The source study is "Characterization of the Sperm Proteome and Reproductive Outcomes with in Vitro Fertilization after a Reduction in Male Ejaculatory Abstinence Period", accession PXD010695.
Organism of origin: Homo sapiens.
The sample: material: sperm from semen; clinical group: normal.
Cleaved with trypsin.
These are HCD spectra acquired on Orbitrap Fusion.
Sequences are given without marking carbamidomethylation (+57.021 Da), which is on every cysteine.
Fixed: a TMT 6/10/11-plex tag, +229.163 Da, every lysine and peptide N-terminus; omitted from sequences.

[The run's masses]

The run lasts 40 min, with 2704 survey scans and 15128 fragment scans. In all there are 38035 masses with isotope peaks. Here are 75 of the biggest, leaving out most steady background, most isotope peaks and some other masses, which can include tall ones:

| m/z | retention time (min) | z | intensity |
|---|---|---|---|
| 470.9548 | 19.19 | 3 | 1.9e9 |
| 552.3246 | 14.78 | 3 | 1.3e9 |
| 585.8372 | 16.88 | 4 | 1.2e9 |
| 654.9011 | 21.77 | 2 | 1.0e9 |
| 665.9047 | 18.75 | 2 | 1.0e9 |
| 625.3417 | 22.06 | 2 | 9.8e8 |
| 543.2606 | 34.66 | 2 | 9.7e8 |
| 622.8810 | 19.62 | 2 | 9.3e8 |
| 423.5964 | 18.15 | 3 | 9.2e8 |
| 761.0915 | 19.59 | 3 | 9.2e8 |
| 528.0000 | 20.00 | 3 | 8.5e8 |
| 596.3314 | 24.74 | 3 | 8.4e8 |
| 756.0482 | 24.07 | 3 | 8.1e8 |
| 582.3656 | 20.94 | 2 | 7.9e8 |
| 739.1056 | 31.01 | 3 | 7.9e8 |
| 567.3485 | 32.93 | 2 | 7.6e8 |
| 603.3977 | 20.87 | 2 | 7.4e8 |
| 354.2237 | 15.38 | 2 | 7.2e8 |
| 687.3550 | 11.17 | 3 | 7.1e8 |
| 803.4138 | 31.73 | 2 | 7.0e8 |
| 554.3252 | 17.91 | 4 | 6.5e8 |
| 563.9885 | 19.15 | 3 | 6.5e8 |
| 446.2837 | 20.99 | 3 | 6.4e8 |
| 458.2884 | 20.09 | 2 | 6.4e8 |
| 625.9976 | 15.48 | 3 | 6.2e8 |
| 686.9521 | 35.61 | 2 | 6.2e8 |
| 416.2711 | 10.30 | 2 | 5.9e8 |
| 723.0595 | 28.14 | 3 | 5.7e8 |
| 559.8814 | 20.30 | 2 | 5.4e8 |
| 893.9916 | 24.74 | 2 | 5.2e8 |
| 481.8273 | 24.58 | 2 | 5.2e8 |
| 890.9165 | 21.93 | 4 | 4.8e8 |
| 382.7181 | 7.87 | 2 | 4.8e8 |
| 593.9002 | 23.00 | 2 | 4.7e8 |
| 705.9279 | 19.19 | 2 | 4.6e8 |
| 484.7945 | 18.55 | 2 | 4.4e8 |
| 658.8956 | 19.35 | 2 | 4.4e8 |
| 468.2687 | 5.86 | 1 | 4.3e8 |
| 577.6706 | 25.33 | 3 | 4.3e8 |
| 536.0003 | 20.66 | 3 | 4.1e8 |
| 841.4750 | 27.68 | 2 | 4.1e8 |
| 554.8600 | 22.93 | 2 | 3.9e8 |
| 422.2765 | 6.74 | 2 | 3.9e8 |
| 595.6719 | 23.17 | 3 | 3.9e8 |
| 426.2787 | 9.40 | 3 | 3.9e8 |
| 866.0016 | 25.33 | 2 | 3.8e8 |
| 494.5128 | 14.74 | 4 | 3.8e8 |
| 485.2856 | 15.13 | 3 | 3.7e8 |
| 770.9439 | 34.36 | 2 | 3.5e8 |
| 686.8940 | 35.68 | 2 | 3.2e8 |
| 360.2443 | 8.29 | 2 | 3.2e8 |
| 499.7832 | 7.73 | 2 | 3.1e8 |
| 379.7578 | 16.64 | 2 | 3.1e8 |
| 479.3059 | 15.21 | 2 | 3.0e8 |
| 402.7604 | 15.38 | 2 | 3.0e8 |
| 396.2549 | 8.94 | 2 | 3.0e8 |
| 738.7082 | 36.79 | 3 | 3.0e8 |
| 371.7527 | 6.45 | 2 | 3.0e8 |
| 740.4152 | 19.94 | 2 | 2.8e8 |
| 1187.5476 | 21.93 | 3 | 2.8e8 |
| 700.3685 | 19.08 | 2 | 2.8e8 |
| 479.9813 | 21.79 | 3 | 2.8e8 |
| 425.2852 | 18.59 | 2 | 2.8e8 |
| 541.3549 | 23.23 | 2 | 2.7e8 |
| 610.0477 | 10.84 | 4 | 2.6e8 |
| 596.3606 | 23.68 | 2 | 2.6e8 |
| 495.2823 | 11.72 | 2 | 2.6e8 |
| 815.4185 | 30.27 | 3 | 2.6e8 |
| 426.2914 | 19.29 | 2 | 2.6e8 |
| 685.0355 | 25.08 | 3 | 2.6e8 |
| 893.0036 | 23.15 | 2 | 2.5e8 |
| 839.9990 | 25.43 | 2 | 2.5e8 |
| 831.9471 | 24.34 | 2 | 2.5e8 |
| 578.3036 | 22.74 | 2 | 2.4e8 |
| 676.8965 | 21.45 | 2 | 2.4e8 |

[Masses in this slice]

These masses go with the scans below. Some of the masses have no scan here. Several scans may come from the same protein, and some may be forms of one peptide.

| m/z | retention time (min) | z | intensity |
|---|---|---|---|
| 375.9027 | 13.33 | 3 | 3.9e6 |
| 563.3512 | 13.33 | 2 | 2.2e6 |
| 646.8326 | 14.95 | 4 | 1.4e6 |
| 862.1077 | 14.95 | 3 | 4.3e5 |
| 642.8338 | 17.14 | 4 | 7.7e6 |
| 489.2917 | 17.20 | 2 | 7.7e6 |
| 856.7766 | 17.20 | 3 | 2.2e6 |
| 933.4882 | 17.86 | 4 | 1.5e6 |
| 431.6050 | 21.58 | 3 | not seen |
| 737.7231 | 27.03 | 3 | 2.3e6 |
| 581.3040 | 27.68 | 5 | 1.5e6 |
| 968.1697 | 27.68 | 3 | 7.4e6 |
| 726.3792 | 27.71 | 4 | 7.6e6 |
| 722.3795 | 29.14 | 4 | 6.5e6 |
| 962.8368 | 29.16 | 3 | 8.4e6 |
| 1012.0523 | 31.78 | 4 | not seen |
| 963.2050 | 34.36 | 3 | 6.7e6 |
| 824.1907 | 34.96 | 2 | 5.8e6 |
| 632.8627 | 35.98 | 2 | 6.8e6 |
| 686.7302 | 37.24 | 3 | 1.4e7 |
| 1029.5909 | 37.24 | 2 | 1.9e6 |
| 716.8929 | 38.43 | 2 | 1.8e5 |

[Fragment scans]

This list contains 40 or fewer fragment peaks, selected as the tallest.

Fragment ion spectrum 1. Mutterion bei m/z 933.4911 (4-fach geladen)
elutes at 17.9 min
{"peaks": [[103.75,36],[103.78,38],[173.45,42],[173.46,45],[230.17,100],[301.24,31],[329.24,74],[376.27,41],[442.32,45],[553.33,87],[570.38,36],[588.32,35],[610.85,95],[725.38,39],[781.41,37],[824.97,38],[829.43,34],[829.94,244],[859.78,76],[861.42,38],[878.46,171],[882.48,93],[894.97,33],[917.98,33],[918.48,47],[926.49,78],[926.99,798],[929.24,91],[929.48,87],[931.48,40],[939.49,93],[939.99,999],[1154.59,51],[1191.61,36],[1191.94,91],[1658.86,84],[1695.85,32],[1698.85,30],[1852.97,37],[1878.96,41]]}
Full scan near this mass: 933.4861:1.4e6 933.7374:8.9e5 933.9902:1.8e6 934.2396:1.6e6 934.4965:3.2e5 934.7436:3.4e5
Fragment annotation: 376.27: y1; 553.33: y5^2; 610.85: y6^2; 781.41: y9^2; 1658.86: y10; 829.94: y10^2; 878.46: y11^2; 1852.97: y12; 926.99: y12^2; 859.78: y16^3; 329.24: b1; 442.32: b2; 570.38: b3; 1154.59: b7; 824.97: b9^2; 882.48: b10^2; 1878.96: b11; 939.99: b11^2; 917.98: y12-18^2; 918.48: y12-17^2; 931.48: b11-17^2; 301.24: a1; 929.24: prec-17^4; 588.32: int. KDD; 725.38: int. HKDD; 230.17: tag ion; 929.48: prec-17^4 isotope
Putative IDs:
1. VIQWCTHHKDDPPPPEDDENKEK [99%]
From: S-phase kinase-associated protein 1 (SKP1, P63208)

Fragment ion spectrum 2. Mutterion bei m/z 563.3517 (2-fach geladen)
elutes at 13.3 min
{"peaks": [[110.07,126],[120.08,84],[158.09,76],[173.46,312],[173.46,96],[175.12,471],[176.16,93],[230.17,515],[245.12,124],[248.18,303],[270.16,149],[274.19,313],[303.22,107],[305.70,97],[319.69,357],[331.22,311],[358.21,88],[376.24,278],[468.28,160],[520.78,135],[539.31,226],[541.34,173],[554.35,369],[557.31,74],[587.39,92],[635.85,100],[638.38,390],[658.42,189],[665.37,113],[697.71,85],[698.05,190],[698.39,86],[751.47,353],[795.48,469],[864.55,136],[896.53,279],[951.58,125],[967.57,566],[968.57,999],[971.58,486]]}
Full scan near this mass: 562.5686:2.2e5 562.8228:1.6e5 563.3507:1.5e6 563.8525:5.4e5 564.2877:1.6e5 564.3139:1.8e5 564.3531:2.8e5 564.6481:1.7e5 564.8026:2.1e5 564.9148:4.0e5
Fragment annotation: 175.12: y1; 587.39: y5; 658.42: y6; 795.48: y7; 331.22: b1; 468.28: b2; 539.31: b3; 638.38: b4; 319.69: b4^2; 751.47: b5; 376.24: b5^2; 864.55: b6; 951.58: b7; 158.09: y1-17; 245.12: y2-17; 358.21: y3-17; 303.22: a1; 554.35: prec-18^2; 110.07: imm. H; 230.17: tag ion
Putative IDs:
1. THAVILSR [99%]
From: Secernin-2 (SCRN2, Q96FV2)

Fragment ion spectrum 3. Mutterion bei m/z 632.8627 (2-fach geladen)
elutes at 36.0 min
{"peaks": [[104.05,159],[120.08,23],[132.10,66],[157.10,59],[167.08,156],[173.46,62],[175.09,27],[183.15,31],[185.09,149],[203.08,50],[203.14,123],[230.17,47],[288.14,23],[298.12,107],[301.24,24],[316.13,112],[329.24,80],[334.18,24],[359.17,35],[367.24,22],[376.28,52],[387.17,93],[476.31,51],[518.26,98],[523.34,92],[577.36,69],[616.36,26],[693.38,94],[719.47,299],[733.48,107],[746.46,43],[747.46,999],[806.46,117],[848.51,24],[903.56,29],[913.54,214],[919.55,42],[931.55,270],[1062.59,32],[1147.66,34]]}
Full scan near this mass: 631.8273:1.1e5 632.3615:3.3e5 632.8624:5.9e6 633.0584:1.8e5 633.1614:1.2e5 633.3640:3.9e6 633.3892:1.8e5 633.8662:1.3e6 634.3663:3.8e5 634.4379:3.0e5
Fragment annotation: 132.10: y1; 203.14: y2; 334.18: y3; 518.26: y5; 329.24: b1; 476.31: b2; 577.36: b3; 747.46: b5; 931.55: b7; 1062.59: b8; 616.36: b4-18; 913.54: b7-18; 301.24: a1; 719.47: a5; 903.56: a7; 157.10: int. PS-28; 167.08: int. PS-18; 175.09: int. MA-28; 185.09: int. PS; 203.08: int. MA; 298.12: int. PSM-18; 316.13: int. PSM; 387.17: int. PSMA; 104.05: imm. M; 120.08: imm. F; 230.17: tag ion
Putative IDs:
1. VFTGIPSMAL [99%]
From: Uncharacterized protein C16orf78 (C16orf78, Q8WTQ4)

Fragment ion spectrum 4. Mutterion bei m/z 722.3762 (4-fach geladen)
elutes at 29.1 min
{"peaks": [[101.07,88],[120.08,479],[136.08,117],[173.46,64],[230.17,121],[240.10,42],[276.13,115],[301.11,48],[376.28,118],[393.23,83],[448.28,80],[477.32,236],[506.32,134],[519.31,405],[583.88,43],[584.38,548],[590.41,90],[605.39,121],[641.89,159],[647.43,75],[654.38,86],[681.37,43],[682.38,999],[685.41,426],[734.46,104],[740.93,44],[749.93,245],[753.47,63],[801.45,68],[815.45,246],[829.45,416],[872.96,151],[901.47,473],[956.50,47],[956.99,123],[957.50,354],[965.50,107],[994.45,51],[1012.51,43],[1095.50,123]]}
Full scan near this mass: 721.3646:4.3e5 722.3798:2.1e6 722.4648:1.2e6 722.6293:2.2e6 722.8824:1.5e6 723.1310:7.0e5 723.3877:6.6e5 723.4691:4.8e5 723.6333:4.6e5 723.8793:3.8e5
Fragment annotation: 376.28: y1; 477.32: y2; 590.41: y3; 753.47: y4; 584.38: y6^2; 641.89: y7^2; 685.41: y8^2; 749.93: y9^2; 815.45: y10^2; 872.96: y11^2; 901.47: y12^2; 965.50: y13^2; 448.28: b2; 519.31: b3; 682.38: b4; 829.45: b5; 957.50: b6; 740.93: y9-18^2; 956.50: y13-18^2; 956.99: y13-17^2; 654.38: a4; 801.45: a5; 276.13: int. FQ; 301.11: int. QGD; 101.07: imm. Q; 120.08: imm. F; 136.08: imm. Y; 230.17: tag ion
Putative IDs:
1. FAAYFQQGDMESN[Deamidated]GKYITK [99%]
From: Glucose-6-phosphate isomerase (GPI, P06744)

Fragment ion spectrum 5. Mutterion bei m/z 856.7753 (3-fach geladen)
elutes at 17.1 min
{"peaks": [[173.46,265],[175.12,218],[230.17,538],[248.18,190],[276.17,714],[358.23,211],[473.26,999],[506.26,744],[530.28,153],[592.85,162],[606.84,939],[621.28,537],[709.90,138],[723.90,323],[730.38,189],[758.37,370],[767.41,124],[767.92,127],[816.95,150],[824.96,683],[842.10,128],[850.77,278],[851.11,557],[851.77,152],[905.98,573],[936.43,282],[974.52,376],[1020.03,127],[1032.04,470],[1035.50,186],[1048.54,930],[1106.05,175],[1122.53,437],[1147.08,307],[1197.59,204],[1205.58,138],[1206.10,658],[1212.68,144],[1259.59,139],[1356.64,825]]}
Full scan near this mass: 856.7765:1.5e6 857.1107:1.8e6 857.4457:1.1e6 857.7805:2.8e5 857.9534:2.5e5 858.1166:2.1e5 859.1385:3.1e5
Fragment annotation: 175.12: y1; 276.17: y2; 506.26: y4; 621.28: y5; 936.43: y8; 1035.50: y9; 1122.53: y10; 1259.59: y11; 1356.64: y12; 905.98: y14^2; 1020.03: y16^2; 1048.54: y17^2; 1106.05: y18^2; 358.23: b1; 473.26: b2; 530.28: b3; 758.37: b5; 1212.68: b7; 606.84: b7^2; 723.90: b9^2; 767.41: b10^2; 816.95: b11^2; 974.52: b14^2; 1032.04: b15^2; 1147.08: b17^2; 730.38: a5; 850.77: prec-18^3; 851.11: prec-17^3; 230.17: tag ion; 767.92: b10^2 isotope
Putative IDs:
1. QDGPMPKPHSVSLN[Deamidated]DTETR [99%]
From: Vesicle-associated membrane protein-associated protein A (VAPA, Q9P0L0)

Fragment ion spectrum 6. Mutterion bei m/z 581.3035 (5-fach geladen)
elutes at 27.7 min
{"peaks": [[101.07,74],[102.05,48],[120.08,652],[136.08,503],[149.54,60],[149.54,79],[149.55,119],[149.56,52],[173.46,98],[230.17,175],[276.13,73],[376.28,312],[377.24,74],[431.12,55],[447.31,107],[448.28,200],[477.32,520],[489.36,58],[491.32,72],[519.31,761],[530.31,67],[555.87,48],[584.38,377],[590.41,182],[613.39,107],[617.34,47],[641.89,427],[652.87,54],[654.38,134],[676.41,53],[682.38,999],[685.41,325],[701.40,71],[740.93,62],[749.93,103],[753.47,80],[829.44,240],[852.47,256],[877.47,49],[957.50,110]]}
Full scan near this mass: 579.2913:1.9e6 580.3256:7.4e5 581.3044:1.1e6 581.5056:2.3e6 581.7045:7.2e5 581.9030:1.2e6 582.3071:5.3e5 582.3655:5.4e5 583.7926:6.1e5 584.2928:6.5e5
Against scan 4, this peptide measures about 16.01 Da heavier. The peaks in common include that scan's y1, y2, y3, y4, y6^2, y7^2, y8^2 and y9^2.
Fragment annotation: 376.28: y1; 477.32: y2; 590.41: y3; 753.47: y4; 555.87: y5^2; 584.38: y6^2; 641.89: y7^2; 685.41: y8^2; 749.93: y9^2; 377.24: b1; 448.28: b2; 519.31: b3; 682.38: b4; 829.44: b5; 957.50: b6; 676.41: y8-18^2; 740.93: y9-18^2; 491.32: a3; 654.38: a4; 276.13: int. FQ; 530.31: int. N[Deamidated]GK; 617.34: int. SN[Deamidated]GK; 101.07: imm. Q; 102.05: imm. E; 120.08: imm. F; 136.08: imm. Y; 230.17: tag ion
Putative IDs:
1. FAAYFQQGDM[Oxidation]ESN[Deamidated]GKYITK [98%]
From: Glucose-6-phosphate isomerase (GPI, P06744)

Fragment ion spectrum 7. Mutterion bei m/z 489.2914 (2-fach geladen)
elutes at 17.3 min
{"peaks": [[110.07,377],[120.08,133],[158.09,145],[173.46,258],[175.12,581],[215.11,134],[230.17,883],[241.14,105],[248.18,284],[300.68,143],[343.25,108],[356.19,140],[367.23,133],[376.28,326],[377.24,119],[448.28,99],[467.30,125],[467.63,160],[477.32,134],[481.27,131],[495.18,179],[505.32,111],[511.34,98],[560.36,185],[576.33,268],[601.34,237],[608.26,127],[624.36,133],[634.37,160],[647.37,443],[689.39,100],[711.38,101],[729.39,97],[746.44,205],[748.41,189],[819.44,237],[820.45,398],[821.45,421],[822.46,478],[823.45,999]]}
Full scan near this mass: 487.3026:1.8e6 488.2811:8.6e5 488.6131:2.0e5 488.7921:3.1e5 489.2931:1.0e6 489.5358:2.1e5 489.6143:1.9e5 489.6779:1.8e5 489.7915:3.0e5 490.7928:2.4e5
Fragment annotation: 175.12: y1; 601.34: y6; 377.24: b1; 448.28: b2; 576.33: b3; 647.37: b4; 746.44: b5; 158.09: y1-17; 215.11: y2-17; 356.19: int. QAVG; 120.08: imm. F; 230.17: tag ion
Putative IDs:
1. FAQAVGR [99%]
From: Isocitrate dehydrogenase [NAD] subunit beta, mitochondrial (IDH3B, O43837)

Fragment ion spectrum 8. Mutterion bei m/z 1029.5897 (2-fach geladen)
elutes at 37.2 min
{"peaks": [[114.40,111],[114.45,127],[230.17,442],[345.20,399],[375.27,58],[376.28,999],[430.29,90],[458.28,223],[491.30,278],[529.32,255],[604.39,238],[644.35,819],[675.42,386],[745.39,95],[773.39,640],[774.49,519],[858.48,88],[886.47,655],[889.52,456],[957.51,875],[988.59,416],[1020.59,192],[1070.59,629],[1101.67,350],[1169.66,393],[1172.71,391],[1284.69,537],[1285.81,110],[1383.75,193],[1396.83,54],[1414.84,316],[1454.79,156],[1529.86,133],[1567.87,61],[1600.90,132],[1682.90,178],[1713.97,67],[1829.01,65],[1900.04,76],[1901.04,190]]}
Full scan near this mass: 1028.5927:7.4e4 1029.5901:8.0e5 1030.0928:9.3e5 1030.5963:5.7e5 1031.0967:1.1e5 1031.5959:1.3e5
Fragment annotation: 376.28: y1; 491.30: y2; 604.39: y3; 675.42: y4; 774.49: y5; 889.52: y6; 988.59: y7; 1101.67: y8; 1172.71: y9; 1414.84: y11; 1529.86: y12; 1600.90: y13; 1713.97: y14; 345.20: b1; 458.28: b2; 529.32: b3; 644.35: b4; 773.39: b5; 886.47: b6; 957.51: b7; 1070.59: b8; 1169.66: b9; 1284.69: b10; 1383.75: b11; 1454.79: b12; 1567.87: b13; 1682.90: b14; 1396.83: y11-18; 430.29: a2; 745.39: a5; 858.48: a6; 1020.59: prec-18^2; 230.17: tag ion
Putative IDs:
1. DLADELALVDVALDK [99%]
From: L-lactate dehydrogenase C chain (LDHC, P07864)

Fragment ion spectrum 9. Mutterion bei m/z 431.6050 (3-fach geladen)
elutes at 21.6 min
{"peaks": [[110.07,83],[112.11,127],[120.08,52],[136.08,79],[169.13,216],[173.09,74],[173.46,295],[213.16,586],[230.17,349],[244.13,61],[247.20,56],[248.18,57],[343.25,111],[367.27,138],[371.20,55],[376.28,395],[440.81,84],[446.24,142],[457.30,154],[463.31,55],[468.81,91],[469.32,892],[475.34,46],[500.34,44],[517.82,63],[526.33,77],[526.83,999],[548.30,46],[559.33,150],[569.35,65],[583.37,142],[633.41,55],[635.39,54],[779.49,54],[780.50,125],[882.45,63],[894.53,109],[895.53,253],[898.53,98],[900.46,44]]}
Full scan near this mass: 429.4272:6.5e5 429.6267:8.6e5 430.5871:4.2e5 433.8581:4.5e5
Fragment annotation: nothing assigned
Putative IDs: no peptide assigned

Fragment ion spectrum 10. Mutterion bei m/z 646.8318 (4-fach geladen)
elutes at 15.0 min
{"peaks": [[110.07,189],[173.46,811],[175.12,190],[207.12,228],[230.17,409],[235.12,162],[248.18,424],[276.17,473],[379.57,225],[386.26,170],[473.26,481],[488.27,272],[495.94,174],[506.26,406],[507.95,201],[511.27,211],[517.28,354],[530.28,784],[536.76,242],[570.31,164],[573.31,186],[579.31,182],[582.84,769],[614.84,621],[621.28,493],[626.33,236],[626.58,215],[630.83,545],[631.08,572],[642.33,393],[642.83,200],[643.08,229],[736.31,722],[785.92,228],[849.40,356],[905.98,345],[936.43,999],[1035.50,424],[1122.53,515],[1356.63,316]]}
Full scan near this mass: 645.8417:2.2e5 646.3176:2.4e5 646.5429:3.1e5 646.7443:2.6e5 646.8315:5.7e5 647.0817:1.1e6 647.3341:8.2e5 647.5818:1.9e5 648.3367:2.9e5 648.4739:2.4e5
Against scan 5, the neutral mass is about 15.99 Da heavier. Shared peaks include scan 5's y2, y4, y5, y8, y9, y10, y12 and y14^2. Moved by the same mass, divided by the ion's charge: scan 5's b7^2 to 614.84.
Fragment annotation: 175.12: y1; 276.17: y2; 506.26: y4; 621.28: y5; 736.31: y6; 849.40: y7; 936.43: y8; 1035.50: y9; 1122.53: y10; 1356.63: y12; 905.98: y14^2; 473.26: b2; 530.28: b3; 614.84: b7^2; 488.27: b9^3; 517.28: b10^3; 579.31: b12^3; 630.83: prec-64^4; 642.33: prec-18^4; 207.12: int. PH-28; 235.12: int. PH; 110.07: imm. H; 230.17: tag ion; 631.08: prec-64^4 isotope
Putative IDs:
1. QDGPM[Oxidation]PKPHSVSLN[Deamidated]DTETR [95%]
From: Vesicle-associated membrane protein-associated protein A (VAPA, Q9P0L0)

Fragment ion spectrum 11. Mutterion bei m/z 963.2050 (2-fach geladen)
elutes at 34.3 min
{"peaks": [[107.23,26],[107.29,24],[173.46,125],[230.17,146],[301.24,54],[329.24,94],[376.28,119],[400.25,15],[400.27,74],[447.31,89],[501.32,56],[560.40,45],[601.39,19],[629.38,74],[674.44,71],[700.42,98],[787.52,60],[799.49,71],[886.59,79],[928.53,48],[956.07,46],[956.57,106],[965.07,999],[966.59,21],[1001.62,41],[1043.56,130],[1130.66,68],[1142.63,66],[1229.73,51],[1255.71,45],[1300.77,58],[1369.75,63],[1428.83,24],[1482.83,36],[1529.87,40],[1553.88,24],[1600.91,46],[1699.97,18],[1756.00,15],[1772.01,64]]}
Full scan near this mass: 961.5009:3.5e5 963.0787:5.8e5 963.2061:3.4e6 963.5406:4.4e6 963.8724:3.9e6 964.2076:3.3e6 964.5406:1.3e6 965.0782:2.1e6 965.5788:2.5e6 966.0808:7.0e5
Fragment annotation: nothing assigned
Putative IDs: none found

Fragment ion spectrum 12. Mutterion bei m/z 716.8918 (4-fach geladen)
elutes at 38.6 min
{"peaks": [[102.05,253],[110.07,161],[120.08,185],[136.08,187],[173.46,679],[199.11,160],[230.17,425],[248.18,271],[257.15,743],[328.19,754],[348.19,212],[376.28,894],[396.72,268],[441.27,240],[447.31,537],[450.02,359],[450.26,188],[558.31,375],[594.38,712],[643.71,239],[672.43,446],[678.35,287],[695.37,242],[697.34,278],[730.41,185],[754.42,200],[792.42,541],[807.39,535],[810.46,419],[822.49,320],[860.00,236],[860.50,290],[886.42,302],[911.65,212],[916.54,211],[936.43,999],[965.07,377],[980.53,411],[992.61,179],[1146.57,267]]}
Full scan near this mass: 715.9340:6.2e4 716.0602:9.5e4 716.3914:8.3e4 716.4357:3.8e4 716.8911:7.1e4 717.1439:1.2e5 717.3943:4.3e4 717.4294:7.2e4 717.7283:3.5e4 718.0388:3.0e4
Fragment annotation: nothing assigned
Putative IDs: not identified

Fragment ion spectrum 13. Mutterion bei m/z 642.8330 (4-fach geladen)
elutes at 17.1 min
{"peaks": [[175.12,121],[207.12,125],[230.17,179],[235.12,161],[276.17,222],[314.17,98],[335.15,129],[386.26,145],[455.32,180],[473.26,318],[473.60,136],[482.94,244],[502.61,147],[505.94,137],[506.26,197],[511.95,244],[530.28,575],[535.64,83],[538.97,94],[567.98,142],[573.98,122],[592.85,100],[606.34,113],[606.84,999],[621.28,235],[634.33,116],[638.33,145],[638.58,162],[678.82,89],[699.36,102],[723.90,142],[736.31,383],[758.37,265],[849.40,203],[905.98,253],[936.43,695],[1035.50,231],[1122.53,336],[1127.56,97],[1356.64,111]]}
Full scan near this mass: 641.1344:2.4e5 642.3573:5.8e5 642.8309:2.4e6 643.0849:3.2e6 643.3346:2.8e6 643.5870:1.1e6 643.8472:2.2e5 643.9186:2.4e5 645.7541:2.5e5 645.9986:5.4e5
Same neutral mass as scan 5, at another charge and at about the same time. Recurring here: scan 5's y2, y4, y5, y8, y9, y10, y12 and y14^2.
Fragment annotation: 175.12: y1; 276.17: y2; 506.26: y4; 621.28: y5; 736.31: y6; 849.40: y7; 936.43: y8; 1035.50: y9; 1122.53: y10; 1356.64: y12; 678.82: y12^2; 905.98: y14^2; 699.36: y17^3; 473.26: b2; 530.28: b3; 758.37: b5; 606.84: b7^2; 723.90: b9^2; 482.94: b9^3; 511.95: b10^3; 573.98: b12^3; 638.33: prec-18^4; 638.58: prec-17^4; 207.12: int. PH-28; 235.12: int. PH; 455.32: int. PK; 230.17: tag ion
Putative IDs:
1. QDGPMPKPHSVSLN[Deamidated]DTETR [99%]
From: Vesicle-associated membrane protein-associated protein A (VAPA, Q9P0L0)

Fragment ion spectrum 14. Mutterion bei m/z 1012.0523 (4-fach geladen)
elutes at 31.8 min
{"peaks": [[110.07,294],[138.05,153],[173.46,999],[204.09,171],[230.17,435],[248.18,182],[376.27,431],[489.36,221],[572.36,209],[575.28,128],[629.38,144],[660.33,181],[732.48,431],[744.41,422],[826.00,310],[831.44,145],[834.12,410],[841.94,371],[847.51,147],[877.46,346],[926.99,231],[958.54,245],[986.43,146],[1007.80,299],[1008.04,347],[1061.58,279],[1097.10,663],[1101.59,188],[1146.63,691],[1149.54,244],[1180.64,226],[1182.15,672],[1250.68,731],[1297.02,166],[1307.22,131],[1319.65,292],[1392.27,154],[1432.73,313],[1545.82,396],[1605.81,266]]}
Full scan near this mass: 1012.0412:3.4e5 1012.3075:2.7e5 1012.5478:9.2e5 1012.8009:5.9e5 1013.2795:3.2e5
Fragment annotation: 376.27: y1; 489.36: y2; 732.48: y5; 847.51: y6; 1180.64: y9; 826.00: y11^2; 1061.58: y15^2; 1097.10: y16^2; 1146.63: y17^2; 1182.15: y18^2; 1250.68: y19^2; 834.12: y19^3; 1307.22: y20^2; 1392.27: y22^2; 572.36: b3; 629.38: b4; 744.41: b5; 831.44: b6; 1149.54: b9; 1319.65: b11; 1432.73: b12; 1545.82: b13; 841.94: b14^2; 877.46: b15^2; 926.99: b16^2; 958.54: y7-18; 1007.80: prec-17^4; 110.07: imm. H; 230.17: tag ion; 1008.04: prec-17^4 isotope
Putative IDs:
1. QTIGN[Deamidated]SCGTIGLIHAVANNQDKLGFEDGSVLK [90%]
From: Ubiquitin carboxyl-terminal hydrolase isozyme L1 (UCHL1, P09936)

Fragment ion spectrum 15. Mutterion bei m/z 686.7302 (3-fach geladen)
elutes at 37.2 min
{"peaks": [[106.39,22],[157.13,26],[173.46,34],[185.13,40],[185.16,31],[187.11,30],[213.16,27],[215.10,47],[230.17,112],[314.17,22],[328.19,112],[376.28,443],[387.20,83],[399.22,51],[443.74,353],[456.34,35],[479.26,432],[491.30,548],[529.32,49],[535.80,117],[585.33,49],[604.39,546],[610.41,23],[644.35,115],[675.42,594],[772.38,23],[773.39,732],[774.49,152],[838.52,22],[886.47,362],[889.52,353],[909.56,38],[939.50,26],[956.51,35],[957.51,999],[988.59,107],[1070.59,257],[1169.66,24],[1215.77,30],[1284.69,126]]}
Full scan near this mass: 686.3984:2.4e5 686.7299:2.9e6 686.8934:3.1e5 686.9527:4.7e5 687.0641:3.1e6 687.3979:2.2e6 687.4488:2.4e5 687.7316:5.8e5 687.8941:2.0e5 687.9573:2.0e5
The same neutral mass as scan 8, in a different charge state and at about the same time. The peaks in common include that scan's b10, y1, y2, y3, y4, y5, y6 and y7.
Fragment annotation: 376.28: y1; 491.30: y2; 604.39: y3; 675.42: y4; 774.49: y5; 889.52: y6; 988.59: y7; 529.32: b3; 644.35: b4; 773.39: b5; 886.47: b6; 957.51: b7; 1070.59: b8; 1169.66: b9; 1284.69: b10; 939.50: b7-18; 157.13: int. LA-28; 185.13: int. LA; 185.16: int. LV-28; 187.11: int. VD-28; 213.16: int. LV; 215.10: int. VD; 314.17: int. ELA; 328.19: int. LVD; 399.22: int. ALVD; 230.17: tag ion
Putative IDs:
1. DLADELALVDVALDK [99%]
From: L-lactate dehydrogenase C chain (LDHC, P07864)

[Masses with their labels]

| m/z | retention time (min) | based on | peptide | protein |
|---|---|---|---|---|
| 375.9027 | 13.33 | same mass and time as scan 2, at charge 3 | THAVILSR | SCRN2 |
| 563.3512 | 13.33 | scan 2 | THAVILSR | SCRN2 |
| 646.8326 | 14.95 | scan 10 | QDGPM[Oxidation]PKPHSVSLN[Deamidated]DTETR | VAPA |
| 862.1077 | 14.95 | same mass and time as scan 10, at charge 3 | QDGPM[Oxidation]PKPHSVSLN[Deamidated]DTETR | VAPA |
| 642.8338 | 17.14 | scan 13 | QDGPMPKPHSVSLN[Deamidated]DTETR | VAPA |
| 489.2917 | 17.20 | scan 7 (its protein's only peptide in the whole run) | FAQAVGR | IDH3B (rests on one peptide) |
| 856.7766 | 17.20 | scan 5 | QDGPMPKPHSVSLN[Deamidated]DTETR | VAPA |
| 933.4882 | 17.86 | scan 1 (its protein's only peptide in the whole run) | VIQWCTHHKDDPPPPEDDENKEK | SKP1 (rests on one peptide) |
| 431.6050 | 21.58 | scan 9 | unknown | - |
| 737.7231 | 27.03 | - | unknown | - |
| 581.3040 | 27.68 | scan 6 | FAAYFQQGDM[Oxidation]ESN[Deamidated]GKYITK | GPI |
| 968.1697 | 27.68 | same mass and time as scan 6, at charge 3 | FAAYFQQGDM[Oxidation]ESN[Deamidated]GKYITK | GPI |
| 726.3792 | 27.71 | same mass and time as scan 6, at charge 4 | FAAYFQQGDM[Oxidation]ESN[Deamidated]GKYITK | GPI |
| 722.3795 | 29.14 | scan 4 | FAAYFQQGDMESN[Deamidated]GKYITK | GPI |
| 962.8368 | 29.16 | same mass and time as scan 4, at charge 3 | FAAYFQQGDMESN[Deamidated]GKYITK | GPI |
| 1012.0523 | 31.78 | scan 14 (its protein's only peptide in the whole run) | QTIGN[Deamidated]SCGTIGLIHAVANNQDKLGFEDGSVLK | UCHL1 (rests on one peptide) |
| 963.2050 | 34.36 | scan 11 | unknown | - |
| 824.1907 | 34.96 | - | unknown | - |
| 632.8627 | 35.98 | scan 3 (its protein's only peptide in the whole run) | VFTGIPSMAL | C16orf78 (rests on one peptide) |
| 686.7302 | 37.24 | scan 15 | DLADELALVDVALDK | LDHC |
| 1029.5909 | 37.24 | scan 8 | DLADELALVDVALDK | LDHC |
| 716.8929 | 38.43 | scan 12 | unknown | - |